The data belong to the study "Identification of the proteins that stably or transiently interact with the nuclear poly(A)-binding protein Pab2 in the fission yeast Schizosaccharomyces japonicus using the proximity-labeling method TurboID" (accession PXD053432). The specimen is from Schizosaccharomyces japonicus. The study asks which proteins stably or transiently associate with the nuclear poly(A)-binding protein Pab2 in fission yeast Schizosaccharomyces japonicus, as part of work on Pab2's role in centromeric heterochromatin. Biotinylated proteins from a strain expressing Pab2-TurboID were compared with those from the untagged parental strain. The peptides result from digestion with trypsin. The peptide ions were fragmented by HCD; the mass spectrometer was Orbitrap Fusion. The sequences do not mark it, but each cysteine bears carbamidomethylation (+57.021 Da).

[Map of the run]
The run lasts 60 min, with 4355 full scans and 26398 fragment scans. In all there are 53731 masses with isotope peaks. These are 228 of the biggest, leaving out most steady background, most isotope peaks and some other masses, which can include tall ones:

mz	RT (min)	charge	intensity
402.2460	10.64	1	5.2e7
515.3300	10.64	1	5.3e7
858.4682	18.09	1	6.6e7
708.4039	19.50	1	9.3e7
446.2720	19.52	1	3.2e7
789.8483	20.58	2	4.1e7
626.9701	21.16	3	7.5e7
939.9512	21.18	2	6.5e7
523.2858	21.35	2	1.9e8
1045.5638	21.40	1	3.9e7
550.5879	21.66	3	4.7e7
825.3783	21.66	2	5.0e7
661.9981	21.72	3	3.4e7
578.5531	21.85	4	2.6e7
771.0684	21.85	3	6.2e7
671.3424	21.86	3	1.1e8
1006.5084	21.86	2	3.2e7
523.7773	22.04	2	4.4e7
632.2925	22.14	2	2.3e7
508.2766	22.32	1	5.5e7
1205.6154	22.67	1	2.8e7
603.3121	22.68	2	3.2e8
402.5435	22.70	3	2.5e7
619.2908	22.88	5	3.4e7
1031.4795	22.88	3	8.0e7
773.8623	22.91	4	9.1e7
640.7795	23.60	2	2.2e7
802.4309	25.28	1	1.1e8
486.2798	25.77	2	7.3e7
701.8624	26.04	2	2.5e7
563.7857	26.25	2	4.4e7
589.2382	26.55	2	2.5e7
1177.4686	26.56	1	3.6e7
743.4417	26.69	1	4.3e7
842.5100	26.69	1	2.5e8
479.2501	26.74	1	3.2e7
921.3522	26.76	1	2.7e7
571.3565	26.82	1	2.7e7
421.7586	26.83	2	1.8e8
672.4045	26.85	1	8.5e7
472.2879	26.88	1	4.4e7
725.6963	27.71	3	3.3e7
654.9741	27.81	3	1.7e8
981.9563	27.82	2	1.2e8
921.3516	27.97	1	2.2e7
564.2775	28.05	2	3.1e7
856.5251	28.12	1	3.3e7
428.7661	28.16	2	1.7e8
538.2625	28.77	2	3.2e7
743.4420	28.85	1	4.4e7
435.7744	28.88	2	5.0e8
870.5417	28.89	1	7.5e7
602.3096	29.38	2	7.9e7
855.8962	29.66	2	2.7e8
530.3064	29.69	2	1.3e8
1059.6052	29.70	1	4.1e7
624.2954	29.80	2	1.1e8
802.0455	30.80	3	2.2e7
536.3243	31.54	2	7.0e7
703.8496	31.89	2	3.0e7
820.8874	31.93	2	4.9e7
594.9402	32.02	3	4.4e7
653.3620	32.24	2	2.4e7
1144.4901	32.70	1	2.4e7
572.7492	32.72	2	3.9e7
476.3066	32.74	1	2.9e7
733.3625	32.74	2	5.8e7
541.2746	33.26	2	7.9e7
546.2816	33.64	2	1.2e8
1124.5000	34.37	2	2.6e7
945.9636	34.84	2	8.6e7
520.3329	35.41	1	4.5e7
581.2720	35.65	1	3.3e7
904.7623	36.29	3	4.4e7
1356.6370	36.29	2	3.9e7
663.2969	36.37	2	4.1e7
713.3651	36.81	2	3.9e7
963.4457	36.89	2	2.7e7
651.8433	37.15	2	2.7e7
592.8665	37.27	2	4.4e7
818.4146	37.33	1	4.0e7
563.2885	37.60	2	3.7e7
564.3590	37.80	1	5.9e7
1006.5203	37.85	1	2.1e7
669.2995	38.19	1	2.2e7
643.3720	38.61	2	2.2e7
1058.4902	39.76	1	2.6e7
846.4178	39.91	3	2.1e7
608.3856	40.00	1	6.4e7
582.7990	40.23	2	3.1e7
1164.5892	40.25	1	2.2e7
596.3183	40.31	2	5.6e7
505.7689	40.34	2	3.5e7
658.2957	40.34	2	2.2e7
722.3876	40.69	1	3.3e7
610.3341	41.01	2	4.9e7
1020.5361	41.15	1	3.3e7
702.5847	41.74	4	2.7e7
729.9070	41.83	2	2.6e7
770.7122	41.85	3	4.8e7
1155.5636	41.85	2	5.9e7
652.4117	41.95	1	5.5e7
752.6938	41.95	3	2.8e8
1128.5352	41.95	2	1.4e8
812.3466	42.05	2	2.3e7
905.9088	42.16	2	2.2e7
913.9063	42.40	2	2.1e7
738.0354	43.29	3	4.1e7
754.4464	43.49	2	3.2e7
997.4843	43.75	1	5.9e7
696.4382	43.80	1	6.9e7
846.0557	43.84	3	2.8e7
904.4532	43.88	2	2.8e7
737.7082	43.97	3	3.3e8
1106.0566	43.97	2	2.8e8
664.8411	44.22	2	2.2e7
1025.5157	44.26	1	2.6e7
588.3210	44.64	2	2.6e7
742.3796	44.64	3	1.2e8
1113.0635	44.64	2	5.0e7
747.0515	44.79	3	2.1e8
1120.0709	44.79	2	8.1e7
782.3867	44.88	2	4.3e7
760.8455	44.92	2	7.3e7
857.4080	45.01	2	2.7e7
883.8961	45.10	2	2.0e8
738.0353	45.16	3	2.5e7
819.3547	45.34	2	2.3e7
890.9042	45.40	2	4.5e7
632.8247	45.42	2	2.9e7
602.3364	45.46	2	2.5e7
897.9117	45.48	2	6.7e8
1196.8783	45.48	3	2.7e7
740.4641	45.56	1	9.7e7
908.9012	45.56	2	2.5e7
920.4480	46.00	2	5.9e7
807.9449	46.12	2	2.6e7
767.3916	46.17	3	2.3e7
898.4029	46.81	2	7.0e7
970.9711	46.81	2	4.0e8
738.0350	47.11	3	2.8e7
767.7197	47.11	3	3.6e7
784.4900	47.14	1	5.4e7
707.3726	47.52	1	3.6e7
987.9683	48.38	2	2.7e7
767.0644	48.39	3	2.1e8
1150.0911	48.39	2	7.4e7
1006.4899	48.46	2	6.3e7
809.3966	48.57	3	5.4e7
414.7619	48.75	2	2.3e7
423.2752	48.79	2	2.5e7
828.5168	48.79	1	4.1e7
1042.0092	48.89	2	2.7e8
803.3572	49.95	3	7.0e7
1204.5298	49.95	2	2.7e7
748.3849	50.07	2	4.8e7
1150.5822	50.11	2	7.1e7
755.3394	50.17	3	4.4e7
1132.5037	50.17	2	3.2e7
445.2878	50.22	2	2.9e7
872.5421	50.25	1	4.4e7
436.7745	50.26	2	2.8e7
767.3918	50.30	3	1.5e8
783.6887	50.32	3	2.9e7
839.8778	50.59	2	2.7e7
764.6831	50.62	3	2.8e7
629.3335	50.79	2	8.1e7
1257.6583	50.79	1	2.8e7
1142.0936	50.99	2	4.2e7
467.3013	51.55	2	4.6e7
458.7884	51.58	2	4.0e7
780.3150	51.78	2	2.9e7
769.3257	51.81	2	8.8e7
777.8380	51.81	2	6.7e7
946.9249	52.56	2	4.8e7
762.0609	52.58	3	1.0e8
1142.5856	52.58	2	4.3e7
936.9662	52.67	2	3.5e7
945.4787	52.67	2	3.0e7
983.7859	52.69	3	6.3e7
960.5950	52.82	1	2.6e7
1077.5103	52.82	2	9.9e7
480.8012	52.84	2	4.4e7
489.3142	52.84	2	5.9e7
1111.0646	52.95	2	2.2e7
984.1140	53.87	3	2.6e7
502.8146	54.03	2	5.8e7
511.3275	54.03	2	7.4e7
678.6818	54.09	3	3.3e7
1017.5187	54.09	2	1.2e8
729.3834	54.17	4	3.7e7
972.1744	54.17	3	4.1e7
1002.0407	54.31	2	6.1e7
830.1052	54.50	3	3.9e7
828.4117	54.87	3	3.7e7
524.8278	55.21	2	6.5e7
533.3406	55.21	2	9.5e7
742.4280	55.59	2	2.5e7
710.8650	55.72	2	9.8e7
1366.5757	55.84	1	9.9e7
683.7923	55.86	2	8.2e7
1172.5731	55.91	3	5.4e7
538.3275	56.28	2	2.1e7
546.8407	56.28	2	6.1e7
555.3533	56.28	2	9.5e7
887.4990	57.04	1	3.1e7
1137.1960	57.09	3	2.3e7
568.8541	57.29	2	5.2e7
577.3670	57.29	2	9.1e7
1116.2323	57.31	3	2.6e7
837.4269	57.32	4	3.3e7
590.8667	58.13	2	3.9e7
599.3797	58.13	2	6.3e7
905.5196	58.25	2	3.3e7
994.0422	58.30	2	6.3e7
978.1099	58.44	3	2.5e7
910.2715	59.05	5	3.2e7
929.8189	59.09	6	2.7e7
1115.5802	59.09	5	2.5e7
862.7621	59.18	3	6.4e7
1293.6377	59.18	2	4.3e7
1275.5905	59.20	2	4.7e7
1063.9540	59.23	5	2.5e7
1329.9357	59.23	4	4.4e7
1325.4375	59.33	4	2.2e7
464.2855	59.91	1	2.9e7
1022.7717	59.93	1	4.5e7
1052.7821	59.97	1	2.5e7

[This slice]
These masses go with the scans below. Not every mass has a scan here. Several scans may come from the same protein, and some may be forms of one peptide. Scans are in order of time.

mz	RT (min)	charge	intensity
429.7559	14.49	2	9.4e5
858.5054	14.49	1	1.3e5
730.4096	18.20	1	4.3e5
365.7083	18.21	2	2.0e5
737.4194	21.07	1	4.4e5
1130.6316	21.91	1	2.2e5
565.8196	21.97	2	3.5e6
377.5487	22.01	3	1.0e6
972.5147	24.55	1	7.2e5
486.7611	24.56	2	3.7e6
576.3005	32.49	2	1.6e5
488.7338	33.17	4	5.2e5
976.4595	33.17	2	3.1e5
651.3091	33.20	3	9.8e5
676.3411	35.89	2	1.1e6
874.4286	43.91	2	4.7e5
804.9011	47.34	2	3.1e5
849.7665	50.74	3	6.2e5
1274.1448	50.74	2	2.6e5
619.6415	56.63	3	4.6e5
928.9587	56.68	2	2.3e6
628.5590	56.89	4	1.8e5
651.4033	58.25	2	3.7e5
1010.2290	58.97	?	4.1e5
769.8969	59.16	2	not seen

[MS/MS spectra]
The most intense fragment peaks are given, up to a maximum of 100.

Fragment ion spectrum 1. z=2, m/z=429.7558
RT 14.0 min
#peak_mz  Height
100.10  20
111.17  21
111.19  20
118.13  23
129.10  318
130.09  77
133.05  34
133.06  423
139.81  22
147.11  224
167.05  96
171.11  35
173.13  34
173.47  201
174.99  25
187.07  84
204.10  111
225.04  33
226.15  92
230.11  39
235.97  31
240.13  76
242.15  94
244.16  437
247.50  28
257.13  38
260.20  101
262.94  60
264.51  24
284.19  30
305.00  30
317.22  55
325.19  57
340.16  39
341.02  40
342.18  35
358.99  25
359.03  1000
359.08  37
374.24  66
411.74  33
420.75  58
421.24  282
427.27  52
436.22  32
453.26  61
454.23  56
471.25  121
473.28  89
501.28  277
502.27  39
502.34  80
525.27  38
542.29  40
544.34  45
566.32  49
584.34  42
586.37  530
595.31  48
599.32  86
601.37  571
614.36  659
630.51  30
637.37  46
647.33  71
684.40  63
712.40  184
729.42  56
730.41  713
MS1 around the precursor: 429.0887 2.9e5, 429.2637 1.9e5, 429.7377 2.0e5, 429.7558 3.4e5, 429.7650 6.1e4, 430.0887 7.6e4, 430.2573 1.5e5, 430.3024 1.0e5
Best candidate: KEGGLGGIK
Estimated probability: 0.99
From: thioredoxin-dependent peroxiredoxin (tpx1, B6K010)
Annotation:
y1+ 147.11
y2+ 260.20
y3+ 317.22
y4+ 374.24
y5++ 244.16
y6+ 544.34
y7+ 601.37
y8+ 730.41
b6+ 542.29
b7+ 599.32
b8+ 712.40
y1-H2O+ 129.10
y1-NH3+ 130.09
b2-H2O+ 240.13
a8+ 684.40
precursor-H2O++ 420.75
precursor-NH3++ 421.24

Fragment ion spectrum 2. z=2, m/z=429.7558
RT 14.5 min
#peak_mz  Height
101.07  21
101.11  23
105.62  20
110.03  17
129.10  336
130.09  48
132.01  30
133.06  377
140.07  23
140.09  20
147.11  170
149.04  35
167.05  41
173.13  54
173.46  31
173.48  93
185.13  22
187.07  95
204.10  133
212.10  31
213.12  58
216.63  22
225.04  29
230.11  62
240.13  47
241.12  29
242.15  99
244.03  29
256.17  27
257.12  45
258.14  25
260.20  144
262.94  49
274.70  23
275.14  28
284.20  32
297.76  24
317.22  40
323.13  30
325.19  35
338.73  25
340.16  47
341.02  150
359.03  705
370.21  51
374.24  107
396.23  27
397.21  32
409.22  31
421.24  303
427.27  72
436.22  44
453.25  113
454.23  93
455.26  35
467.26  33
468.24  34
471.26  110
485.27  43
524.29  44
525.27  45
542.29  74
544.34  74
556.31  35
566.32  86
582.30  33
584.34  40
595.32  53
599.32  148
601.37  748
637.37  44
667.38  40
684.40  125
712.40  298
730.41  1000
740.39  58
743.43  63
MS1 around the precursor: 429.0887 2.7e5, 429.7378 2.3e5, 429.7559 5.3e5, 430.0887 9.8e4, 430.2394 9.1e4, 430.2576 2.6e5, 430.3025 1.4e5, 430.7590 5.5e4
Same precursor as scan 1. Shared peaks include scan 1's b8+, y1+, y2+, y3+, y4+, y6+, y7+ and y8+.
Best candidate: KEGGLGGIK
Estimated probability: 0.99
From: thioredoxin-dependent peroxiredoxin (tpx1, B6K010)
Annotation:
y1+ 147.11
y2+ 260.20
y3+ 317.22
y4+ 374.24
y6+ 544.34
y7+ 601.37
y8+ 730.41
b2+ 258.14
b5+ 485.27
b6+ 542.29
b7+ 599.32
b8+ 712.40
y1-H2O+ 129.10
y1-NH3+ 130.09
y7-NH3+ 584.34
b2-H2O+ 240.13
b2-NH3+ 241.12
b5-H2O+ 467.26
b5-NH3+ 468.24
b6-H2O+ 524.29
b6-NH3+ 525.27
b7-NH3+ 582.30
a1+ 101.11
a8+ 684.40
precursor-NH3++ 421.24
int(EG) 187.07

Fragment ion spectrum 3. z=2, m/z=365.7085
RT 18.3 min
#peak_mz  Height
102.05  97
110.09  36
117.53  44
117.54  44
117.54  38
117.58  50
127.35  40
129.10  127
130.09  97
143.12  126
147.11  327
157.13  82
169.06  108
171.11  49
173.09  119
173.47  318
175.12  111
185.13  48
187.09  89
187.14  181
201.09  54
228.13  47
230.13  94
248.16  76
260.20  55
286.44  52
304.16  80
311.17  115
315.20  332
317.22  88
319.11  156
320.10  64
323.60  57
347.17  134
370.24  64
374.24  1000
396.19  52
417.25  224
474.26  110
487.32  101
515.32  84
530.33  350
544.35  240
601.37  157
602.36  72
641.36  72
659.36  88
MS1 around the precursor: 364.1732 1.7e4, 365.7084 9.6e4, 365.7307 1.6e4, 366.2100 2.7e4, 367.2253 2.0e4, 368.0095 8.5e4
Against scan 1, the neutral mass is about 128.09 Da lighter. Recurring here: scan 1's y1+, y2+, y3+, y4+, y6+ and y7+.
Best candidate: EGGLGGIK
Estimated probability: 0.99
From: thioredoxin-dependent peroxiredoxin (tpx1, B6K010)
Annotation:
y1+ 147.11
y2+ 260.20
y3+ 317.22
y4+ 374.24
y5+ 487.32
y6+ 544.35
y7+ 601.37
y1-H2O+ 129.10
y1-NH3+ 130.09
b2-H2O+ 169.06
b5-H2O+ 396.19
a1+ 102.05

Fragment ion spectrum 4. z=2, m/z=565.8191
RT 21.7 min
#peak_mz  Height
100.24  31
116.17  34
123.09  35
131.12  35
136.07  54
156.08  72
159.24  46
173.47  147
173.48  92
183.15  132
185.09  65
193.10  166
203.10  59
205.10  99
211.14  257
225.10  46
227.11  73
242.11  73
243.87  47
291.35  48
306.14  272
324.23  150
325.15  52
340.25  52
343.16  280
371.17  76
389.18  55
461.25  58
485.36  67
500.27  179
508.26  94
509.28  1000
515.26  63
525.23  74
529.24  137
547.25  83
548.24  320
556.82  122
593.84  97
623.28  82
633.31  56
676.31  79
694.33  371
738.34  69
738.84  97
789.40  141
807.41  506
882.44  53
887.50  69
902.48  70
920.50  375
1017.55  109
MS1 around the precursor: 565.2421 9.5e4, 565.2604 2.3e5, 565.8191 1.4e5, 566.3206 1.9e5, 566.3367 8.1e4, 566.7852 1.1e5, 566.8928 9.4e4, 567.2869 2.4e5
Best candidate: IPLLADHSHK
Estimated probability: 0.99
From: thioredoxin-dependent peroxiredoxin (tpx1, B6K010)
Annotation:
y4+ 508.26
y5+ 623.28
y6+ 694.33
y7+ 807.41
y8+ 920.50
y9+ 1017.55
y9++ 509.28
b2+ 211.14
b3+ 324.23
y6-H2O+ 676.31
y7-H2O+ 789.40
y8-H2O+ 902.48
y9-H2O++ 500.27
a2+ 183.15
precursor-H2O++ 556.82
int(HS) 225.10

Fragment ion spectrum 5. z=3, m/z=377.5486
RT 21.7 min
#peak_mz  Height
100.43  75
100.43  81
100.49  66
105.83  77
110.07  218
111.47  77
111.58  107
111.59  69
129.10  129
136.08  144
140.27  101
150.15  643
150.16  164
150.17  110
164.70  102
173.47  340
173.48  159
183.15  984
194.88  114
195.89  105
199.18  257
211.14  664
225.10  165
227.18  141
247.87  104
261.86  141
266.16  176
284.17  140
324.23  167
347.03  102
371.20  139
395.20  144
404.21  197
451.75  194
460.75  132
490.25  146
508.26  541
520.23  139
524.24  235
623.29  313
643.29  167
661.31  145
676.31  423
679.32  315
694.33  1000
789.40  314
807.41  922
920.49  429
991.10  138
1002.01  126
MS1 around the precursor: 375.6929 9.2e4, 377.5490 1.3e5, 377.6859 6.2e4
The same neutral mass as scan 4, at another charge and at about the same time. The peaks in common include that scan's b2+, b3+, y4+, y5+, y6+, y7+ and y8+.
Best candidate: IPLLADHSHK
Estimated probability: 0.99
From: thioredoxin-dependent peroxiredoxin (tpx1, B6K010)
Annotation:
y2+ 284.17
y3+ 371.20
y4+ 508.26
y5+ 623.29
y6+ 694.33
y7+ 807.41
y7++ 404.21
y8+ 920.49
y8++ 460.75
b2+ 211.14
b3+ 324.23
y1-H2O+ 129.10
y2-H2O+ 266.16
y4-H2O+ 490.25
y6-H2O+ 676.31
y7-H2O+ 789.40
y7-H2O++ 395.20
y8-H2O++ 451.75
a2+ 183.15
int(LL-CO) 199.18
int(HS) 225.10
int(LL) 227.18
imm H 110.07

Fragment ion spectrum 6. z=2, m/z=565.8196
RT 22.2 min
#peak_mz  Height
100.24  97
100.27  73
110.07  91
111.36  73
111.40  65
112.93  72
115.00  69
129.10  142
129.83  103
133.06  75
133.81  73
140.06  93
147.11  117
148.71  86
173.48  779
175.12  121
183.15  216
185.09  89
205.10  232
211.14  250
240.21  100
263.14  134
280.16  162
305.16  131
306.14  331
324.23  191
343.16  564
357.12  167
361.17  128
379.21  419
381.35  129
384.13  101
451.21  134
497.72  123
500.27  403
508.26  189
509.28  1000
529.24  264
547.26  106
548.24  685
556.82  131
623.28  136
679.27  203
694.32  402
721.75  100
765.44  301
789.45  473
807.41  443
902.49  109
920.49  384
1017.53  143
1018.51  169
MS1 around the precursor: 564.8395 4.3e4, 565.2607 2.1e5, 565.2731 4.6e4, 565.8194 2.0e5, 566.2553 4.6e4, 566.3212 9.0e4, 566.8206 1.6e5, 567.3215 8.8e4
The same neutral mass as scan 5, in a different charge state and at about the same time. The peaks in common include scan 5's b2+, b3+, y4+, y5+, y6+, y7+ and y8+.
Best candidate: IPLLADHSHK
Estimated probability: 0.99
From: thioredoxin-dependent peroxiredoxin (tpx1, B6K010)
Annotation:
y1+ 147.11
y4+ 508.26
y5+ 623.28
y6+ 694.32
y7+ 807.41
y8+ 920.49
y9+ 1017.53
y9++ 509.28
b2+ 211.14
b3+ 324.23
y1-H2O+ 129.10
y8-H2O+ 902.49
y9-H2O++ 500.27
a2+ 183.15
precursor-H2O++ 556.82
imm H 110.07

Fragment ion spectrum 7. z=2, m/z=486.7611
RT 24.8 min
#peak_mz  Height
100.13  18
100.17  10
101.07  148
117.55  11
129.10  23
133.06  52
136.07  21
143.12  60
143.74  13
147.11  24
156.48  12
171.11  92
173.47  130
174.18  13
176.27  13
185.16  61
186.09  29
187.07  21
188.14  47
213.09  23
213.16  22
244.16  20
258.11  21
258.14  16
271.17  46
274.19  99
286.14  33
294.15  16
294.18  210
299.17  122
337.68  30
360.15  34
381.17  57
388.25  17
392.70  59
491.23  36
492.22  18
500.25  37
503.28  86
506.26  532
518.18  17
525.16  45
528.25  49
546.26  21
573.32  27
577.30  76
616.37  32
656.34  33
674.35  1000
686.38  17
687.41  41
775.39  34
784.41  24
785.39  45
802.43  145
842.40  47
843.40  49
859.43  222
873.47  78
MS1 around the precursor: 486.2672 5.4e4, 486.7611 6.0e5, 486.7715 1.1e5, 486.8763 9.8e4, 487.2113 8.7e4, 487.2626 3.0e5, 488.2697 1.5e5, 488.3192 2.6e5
Best candidate: IGQPAPDFK
Estimated probability: 0.99
From: thioredoxin-dependent peroxiredoxin (tpx1, B6K010)
Annotation:
y1+ 147.11
y2+ 294.18
y4+ 506.26
y5+ 577.30
y6+ 674.35
y6++ 337.68
y8+ 859.43
b2+ 171.11
b3+ 299.17
y1-H2O+ 129.10
y6-H2O+ 656.34
y7-H2O++ 392.70
y8-NH3+ 842.40
a2+ 143.12
a3+ 271.17
int(GQ) 186.09
int(PD) 213.09
int(PDF) 360.15
int(PAPD) 381.17
imm Q 101.07
y8-NH3+ 13C 843.40

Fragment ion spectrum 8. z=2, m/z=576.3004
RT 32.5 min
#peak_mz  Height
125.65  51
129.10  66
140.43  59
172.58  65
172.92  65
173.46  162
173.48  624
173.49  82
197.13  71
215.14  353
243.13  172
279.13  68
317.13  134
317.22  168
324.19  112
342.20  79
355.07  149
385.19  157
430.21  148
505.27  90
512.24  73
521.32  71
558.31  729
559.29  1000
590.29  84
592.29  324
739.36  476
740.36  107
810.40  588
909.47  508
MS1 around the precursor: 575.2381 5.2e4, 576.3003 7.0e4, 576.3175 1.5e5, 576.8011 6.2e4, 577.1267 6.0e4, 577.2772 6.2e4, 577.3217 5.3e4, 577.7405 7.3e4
Best candidate: EIVAFSEAASK
Estimated probability: 0.99
From: thioredoxin-dependent peroxiredoxin (tpx1, B6K010)
Annotation:
y5+ 505.27
y6+ 592.29
y7+ 739.36
y8+ 810.40
y9+ 909.47
b2+ 243.13
b3+ 342.20
y1-H2O+ 129.10
b3-H2O+ 324.19
a2+ 215.14

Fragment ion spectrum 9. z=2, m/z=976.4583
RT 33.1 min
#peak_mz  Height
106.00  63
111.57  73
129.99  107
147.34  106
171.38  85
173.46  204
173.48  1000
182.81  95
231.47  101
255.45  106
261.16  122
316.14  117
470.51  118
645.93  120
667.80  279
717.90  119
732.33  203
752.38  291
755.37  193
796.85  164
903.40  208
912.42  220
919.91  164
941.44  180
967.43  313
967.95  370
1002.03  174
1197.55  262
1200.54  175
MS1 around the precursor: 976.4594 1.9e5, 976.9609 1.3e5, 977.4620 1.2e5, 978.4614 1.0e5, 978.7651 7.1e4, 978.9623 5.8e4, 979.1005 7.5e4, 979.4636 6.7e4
Best candidate: IFVEEHGEVCPANWHK
Estimated probability: 0.99
From: thioredoxin-dependent peroxiredoxin (tpx1, B6K010)
Annotation:
y6+ 752.38
y7+ 912.42
y10+ 1197.55
y11++ 667.80
y12++ 732.33
y13++ 796.85
y15++ 919.91
b2+ 261.16
b6+ 755.37
b8+ 941.44
b10+ 1200.54
b15++ 903.40
precursor-NH3++ 967.95

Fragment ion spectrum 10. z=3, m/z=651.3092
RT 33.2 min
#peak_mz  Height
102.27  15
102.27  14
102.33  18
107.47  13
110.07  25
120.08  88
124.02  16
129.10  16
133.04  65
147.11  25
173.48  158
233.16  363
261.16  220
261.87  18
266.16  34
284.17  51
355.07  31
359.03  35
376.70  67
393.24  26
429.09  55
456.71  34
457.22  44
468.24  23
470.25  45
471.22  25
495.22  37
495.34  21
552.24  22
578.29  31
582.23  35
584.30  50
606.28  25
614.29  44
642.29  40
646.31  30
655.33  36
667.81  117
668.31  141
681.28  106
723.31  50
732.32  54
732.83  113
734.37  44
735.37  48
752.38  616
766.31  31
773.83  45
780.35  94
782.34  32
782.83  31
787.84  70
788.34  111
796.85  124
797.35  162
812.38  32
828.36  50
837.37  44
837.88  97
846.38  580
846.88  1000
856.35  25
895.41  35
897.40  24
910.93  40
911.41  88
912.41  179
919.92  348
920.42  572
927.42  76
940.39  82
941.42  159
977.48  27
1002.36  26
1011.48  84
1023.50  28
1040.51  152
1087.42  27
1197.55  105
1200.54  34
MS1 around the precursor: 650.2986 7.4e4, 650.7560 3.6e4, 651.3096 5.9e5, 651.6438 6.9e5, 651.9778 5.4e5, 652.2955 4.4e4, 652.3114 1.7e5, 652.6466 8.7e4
Same neutral mass as scan 9, at another charge and at about the same time. Shared peaks include that scan's b10+, y6+, y7+, y10+, y11++, y12++, y13++ and y15++.
Best candidate: IFVEEHGEVCPANWHK
Estimated probability: 0.99
From: thioredoxin-dependent peroxiredoxin (tpx1, B6K010)
Annotation:
y1+ 147.11
y2+ 284.17
y3+ 470.25
y4+ 584.30
y5+ 655.33
y6+ 752.38
y6++ 376.70
y7+ 912.41
y7++ 456.71
y8+ 1011.48
y10+ 1197.55
y11++ 667.81
y12++ 732.32
y13++ 796.85
y14++ 846.38
y15++ 919.92
b2+ 261.16
b7+ 812.38
b8+ 941.42
b8++ 471.22
b9+ 1040.51
b10+ 1200.54
y1-H2O+ 129.10
y2-H2O+ 266.16
y12-H2O++ 723.31
y13-H2O++ 787.84
y13-NH3++ 788.34
y14-H2O++ 837.37
y14-NH3++ 837.88
y15-H2O++ 910.93
y15-NH3++ 911.41
b13-H2O++ 732.83
a2+ 233.16
int(VEEH) 495.22
int(PANWH) 606.28
imm H 110.07
imm F 120.08
imm C(cam) 133.04
y11++ 13C 668.31
y13++ 13C 797.35
y14++ 13C 846.88
y15++ 13C 920.42

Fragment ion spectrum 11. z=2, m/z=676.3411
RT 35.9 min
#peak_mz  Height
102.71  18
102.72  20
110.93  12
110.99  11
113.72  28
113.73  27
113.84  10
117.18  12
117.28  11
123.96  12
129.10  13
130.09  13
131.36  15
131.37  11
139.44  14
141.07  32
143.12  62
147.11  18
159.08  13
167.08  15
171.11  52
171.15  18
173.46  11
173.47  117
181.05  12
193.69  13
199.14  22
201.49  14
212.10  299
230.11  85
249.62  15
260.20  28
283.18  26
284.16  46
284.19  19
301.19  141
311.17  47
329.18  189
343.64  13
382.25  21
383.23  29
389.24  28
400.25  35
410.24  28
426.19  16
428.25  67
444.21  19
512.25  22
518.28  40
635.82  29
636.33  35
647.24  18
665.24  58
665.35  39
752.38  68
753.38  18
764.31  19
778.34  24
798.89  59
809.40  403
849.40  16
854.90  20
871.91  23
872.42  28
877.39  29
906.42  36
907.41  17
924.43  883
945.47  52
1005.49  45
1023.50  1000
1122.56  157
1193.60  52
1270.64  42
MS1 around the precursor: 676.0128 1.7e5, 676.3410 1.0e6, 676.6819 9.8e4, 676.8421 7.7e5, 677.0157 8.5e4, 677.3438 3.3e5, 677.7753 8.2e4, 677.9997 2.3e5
Best candidate: GTAVVN[Deamidated]GSFEEIK
Estimated probability: 0.99
From: thioredoxin-dependent peroxiredoxin (tpx1, B6K010)
Annotation:
y1+ 147.11
y2+ 260.20
y3+ 389.24
y4+ 518.28
y5+ 665.35
y6+ 752.38
y7+ 809.40
y8+ 924.43
y9+ 1023.50
y9++ 512.25
y10+ 1122.56
y11+ 1193.60
b2+ 159.08
b3+ 230.11
b4+ 329.18
b5+ 428.25
y1-H2O+ 129.10
y1-NH3+ 130.09
y8-H2O+ 906.42
y8-NH3+ 907.41
y9-H2O+ 1005.49
b2-H2O+ 141.07
b3-H2O+ 212.10
b4-H2O+ 311.17
b5-H2O+ 410.24
a4+ 301.19
a5+ 400.25
int(AV-CO) 143.12
int(AV) 171.11
int(VV-CO) 171.15
int(VV) 199.14

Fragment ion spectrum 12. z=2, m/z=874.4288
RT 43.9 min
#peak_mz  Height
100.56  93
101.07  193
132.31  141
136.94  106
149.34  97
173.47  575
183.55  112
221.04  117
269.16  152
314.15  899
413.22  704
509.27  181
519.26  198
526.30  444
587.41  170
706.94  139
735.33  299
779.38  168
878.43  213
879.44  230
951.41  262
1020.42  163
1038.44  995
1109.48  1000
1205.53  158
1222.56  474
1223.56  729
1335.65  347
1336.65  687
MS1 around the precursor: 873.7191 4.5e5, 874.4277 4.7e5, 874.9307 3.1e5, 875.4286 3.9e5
Best candidate: NAQVILASTDSEYSHL
Estimated probability: 0.99
From: thioredoxin-dependent peroxiredoxin (tpx1, B6K010)
Annotation:
y2+ 269.16
y4+ 519.26
y6+ 735.33
y8+ 951.41
y9+ 1038.44
y10+ 1109.48
y11+ 1222.56
y12+ 1335.65
b3+ 314.15
b4+ 413.22
b5+ 526.30
y9-H2O+ 1020.42
b5-NH3+ 509.27
imm Q 101.07

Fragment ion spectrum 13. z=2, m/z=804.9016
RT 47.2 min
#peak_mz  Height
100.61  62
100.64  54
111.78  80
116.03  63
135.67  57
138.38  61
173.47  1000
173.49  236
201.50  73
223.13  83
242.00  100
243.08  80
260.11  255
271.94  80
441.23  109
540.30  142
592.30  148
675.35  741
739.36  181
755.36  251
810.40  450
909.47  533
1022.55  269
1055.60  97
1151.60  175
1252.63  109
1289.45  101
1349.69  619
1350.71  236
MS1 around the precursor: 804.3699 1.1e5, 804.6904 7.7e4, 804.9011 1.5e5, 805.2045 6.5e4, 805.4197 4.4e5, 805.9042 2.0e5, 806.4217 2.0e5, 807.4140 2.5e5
Relative to scan 8, this peptide measures about 457.20 Da heavier. The peaks in common include scan 8's y6+, y7+, y8+ and y9+.
Best candidate: VCPTEIVAFSEAASK
Estimated probability: 0.99
From: thioredoxin-dependent peroxiredoxin (tpx1, B6K010)
Annotation:
y6+ 592.30
y7+ 739.36
y8+ 810.40
y9+ 909.47
y10+ 1022.55
y11+ 1151.60
y12+ 1252.63
y13+ 1349.69
y13++ 675.35
y14++ 755.36
b2+ 260.11
int(PTEI) 441.23
int(PTEIV) 540.30

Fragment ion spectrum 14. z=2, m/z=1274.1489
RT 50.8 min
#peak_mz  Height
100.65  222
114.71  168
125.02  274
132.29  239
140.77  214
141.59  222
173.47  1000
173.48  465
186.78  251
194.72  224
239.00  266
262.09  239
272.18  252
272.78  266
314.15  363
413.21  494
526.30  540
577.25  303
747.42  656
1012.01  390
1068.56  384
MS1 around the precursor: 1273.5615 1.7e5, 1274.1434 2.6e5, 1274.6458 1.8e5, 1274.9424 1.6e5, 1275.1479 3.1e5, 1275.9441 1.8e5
Compared with scan 12, this peptide measures about 799.44 Da heavier. Shared peaks include that scan's b3+, b4+ and b5+.
Best candidate: NAQVILASTDSEYSHLAFINTPR
Estimated probability: 0.60
From: thioredoxin-dependent peroxiredoxin (tpx1, B6K010), if the peptide is right
Annotation:
y6+ 747.42
b3+ 314.15
b4+ 413.21
b5+ 526.30

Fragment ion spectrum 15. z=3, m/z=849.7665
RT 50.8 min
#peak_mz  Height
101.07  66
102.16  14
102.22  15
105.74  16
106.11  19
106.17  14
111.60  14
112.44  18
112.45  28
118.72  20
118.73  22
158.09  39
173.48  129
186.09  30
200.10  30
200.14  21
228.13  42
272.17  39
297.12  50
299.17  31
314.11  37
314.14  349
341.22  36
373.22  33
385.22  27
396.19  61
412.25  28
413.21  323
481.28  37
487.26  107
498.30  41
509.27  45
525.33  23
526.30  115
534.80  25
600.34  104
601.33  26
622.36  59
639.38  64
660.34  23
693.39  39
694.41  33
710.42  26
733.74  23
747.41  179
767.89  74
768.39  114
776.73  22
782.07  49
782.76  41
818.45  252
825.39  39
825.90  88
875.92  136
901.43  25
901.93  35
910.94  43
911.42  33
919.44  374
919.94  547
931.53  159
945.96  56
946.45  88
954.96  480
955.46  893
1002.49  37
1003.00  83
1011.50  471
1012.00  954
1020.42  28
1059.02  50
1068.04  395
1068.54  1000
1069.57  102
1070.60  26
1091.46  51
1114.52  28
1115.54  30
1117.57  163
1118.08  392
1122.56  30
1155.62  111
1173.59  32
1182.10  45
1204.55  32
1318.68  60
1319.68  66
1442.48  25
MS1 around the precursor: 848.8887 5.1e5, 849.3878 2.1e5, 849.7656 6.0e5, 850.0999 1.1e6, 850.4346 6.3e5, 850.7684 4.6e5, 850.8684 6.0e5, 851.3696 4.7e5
Compared with scan 12, the neutral mass is about 799.43 Da heavier. The peaks in common include that scan's b3+, b4+ and b5+. Moved by the same mass: scan 12's y4+ to 1318.68 (y11+ here).
Best candidate: NAQVILASTDSEYSHLAFINTPR
Estimated probability: 0.99
From: thioredoxin-dependent peroxiredoxin (tpx1, B6K010)
Annotation:
y2+ 272.17
y3+ 373.22
y4+ 487.26
y5+ 600.34
y6+ 747.41
y7+ 818.45
y8+ 931.53
y9++ 534.80
y10+ 1155.62
y11+ 1318.68
y13++ 767.89
y14++ 825.39
y15++ 875.92
y16++ 919.44
y17++ 954.96
y18++ 1011.50
y19++ 1068.04
y20++ 1117.57
b2+ 186.09
b3+ 314.14
b4+ 413.21
b5+ 526.30
b6+ 639.38
b7+ 710.42
y17-H2O++ 945.96
y18-H2O++ 1002.49
y19-H2O++ 1059.02
b3-NH3+ 297.12
b4-NH3+ 396.19
b5-NH3+ 509.27
b6-NH3+ 622.36
b7-NH3+ 693.39
a2+ 158.09
a4+ 385.22
a5+ 498.30
int(AQ) 200.10
int(QV-CO) 200.14
int(QV) 228.13
int(AQV) 299.17
int(QVI) 341.22
int(AQVI) 412.25
imm Q 101.07
y13++ 13C 768.39
y16++ 13C 919.94
y17++ 13C 955.46
y18-H2O++ 13C 1003.00
y18++ 13C 1012.00
y20++ 13C 1118.08
y11+ 13C 1319.68

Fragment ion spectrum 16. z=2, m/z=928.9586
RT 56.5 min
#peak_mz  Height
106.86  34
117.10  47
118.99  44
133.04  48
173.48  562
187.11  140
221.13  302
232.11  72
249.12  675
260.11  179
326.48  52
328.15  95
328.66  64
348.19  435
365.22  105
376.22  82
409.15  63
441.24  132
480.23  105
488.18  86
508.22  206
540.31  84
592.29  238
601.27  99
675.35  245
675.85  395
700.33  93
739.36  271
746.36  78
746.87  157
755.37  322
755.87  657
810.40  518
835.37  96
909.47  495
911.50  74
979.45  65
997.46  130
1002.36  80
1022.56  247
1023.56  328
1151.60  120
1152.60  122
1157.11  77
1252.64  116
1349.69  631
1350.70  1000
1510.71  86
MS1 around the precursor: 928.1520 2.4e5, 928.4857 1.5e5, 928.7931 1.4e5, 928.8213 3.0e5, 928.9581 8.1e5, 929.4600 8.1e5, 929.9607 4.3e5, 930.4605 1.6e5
Compared with scan 13, this peptide measures about 248.11 Da heavier. Recurring here: scan 13's y8+, y9+, y10+, y11+, y12+, y13+, y13++ and y14++. Shifted by that mass: scan 13's b2+ to 508.22 (b4+ here).
Best candidate: TFVCPTEIVAFSEAASK
Estimated probability: 0.99
From: thioredoxin-dependent peroxiredoxin (tpx1, B6K010)
Annotation:
y4+ 376.22
y6+ 592.29
y7+ 739.36
y8+ 810.40
y9+ 909.47
y10+ 1022.56
y11+ 1151.60
y12+ 1252.64
y13+ 1349.69
y13++ 675.35
y14++ 755.37
b2+ 249.12
b3+ 348.19
b4+ 508.22
y14-H2O++ 746.36
a2+ 221.13
a4+ 480.23
int(VC-CO) 232.11
int(VC) 260.11
int(PTE) 328.15
int(PTEI) 441.24
int(CPTE) 488.18
int(PTEIV) 540.31
imm C(cam) 133.04
y13++ 13C 675.85
y11+ 13C 1152.60
y13+ 13C 1350.70

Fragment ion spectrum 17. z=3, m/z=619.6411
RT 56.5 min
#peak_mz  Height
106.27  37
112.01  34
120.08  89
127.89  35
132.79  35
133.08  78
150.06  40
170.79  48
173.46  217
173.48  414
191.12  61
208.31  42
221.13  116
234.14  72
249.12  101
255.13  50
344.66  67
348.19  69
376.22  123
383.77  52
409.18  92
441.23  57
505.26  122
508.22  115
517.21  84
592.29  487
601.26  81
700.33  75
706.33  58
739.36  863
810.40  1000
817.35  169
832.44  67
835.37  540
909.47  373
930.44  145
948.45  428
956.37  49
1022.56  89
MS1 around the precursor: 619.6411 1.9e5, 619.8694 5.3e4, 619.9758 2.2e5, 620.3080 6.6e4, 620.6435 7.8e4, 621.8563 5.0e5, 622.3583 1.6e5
Same neutral mass as scan 16, in a different charge state and at about the same time. Shared peaks include that scan's b3+, b4+, y4+, y6+, y7+, y8+, y9+ and y10+.
Best candidate: TFVCPTEIVAFSEAASK
Estimated probability: 0.99
From: thioredoxin-dependent peroxiredoxin (tpx1, B6K010)
Annotation:
y2+ 234.14
y4+ 376.22
y5+ 505.26
y6+ 592.29
y7+ 739.36
y8+ 810.40
y9+ 909.47
y10+ 1022.56
b2+ 249.12
b3+ 348.19
b4+ 508.22
b6+ 706.33
b7+ 835.37
b8+ 948.45
b7-H2O+ 817.35
b8-H2O+ 930.44
a2+ 221.13
int(PTEI) 441.23
imm F 120.08

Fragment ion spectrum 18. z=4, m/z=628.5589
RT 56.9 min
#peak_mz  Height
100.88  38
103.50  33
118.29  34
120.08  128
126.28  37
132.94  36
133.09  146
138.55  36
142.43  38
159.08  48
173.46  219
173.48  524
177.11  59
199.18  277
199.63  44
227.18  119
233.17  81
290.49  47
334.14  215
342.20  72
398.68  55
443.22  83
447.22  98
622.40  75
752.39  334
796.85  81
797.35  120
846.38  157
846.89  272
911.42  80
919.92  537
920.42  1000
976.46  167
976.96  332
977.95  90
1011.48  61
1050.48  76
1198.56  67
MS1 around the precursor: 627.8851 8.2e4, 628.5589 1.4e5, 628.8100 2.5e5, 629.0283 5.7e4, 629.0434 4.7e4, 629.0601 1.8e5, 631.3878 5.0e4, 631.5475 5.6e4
Against scan 10, this peptide measures about 559.30 Da heavier. Recurring here: that scan's y6+, y8+, y13++, y14++ and y15++.
Best candidate: LLDAFIFVEEHGEVCPANWHK
Estimated probability: 0.90
From: thioredoxin-dependent peroxiredoxin (tpx1, B6K010)
Annotation:
y6+ 752.39
y8+ 1011.48
y13++ 796.85
y14++ 846.38
y15++ 919.92
y16++ 976.46
b2+ 227.18
b3+ 342.20
y15-NH3++ 911.42
a2+ 199.18
int(DAF) 334.14
int(LDAF) 447.22
imm F 120.08
y13++ 13C 797.35
y14++ 13C 846.89
y15++ 13C 920.42
y16++ 13C 976.96

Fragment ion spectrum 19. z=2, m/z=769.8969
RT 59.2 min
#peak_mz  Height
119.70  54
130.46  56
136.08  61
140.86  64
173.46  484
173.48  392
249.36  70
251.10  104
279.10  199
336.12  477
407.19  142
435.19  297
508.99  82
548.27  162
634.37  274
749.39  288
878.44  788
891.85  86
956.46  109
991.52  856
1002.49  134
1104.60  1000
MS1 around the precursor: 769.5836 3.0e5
Best candidate: DYGVLIEDAGIAFR
Estimated probability: 0.99
From: thioredoxin-dependent peroxiredoxin (tpx1, B6K010)
Annotation:
y6+ 634.37
y7+ 749.39
y8+ 878.44
y9+ 991.52
y10+ 1104.60
b2+ 279.10
b3+ 336.12
b4+ 435.19
b5+ 548.27
a2+ 251.10
a4+ 407.19
imm Y 136.08

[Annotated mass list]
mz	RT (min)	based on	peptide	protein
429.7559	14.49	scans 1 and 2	KEGGLGGIK	tpx1
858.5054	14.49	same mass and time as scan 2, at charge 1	KEGGLGGIK	tpx1
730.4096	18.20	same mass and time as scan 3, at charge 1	EGGLGGIK	tpx1
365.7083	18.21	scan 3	EGGLGGIK	tpx1
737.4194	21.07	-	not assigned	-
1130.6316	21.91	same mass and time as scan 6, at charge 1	IPLLADHSHK	tpx1
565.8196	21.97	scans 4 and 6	IPLLADHSHK	tpx1
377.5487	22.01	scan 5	IPLLADHSHK	tpx1
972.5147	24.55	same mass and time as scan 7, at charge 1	IGQPAPDFK	tpx1
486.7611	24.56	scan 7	IGQPAPDFK	tpx1
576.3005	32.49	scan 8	EIVAFSEAASK	tpx1
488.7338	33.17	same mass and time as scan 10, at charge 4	IFVEEHGEVCPANWHK	tpx1
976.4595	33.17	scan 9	IFVEEHGEVCPANWHK	tpx1
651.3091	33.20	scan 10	IFVEEHGEVCPANWHK	tpx1
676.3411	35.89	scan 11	GTAVVN[Deamidated]GSFEEIK	tpx1
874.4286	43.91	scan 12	NAQVILASTDSEYSHL	tpx1
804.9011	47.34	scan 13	VCPTEIVAFSEAASK	tpx1
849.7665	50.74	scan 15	NAQVILASTDSEYSHLAFINTPR	tpx1
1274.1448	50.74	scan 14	NAQVILASTDSEYSHLAFINTPR (uncertain)	tpx1, if the peptide is right
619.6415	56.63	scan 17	TFVCPTEIVAFSEAASK	tpx1
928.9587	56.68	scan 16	TFVCPTEIVAFSEAASK	tpx1
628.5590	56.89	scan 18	LLDAFIFVEEHGEVCPANWHK	tpx1
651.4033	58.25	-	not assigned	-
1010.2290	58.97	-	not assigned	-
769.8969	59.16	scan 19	DYGVLIEDAGIAFR	tpx1

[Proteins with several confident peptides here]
- Scans 1, 2, 3, 4, 5, 6, 7, 8, 9, 10, 11, 12, 13, 15, 16, 17, 18 and 19: 13 peptides of thioredoxin-dependent peroxiredoxin (tpx1, B6K010). These scans cover residues 5-26, 45-61, 66-107, 111-124 and 155-175 of its 192 residues. Scan 14 may belong here too.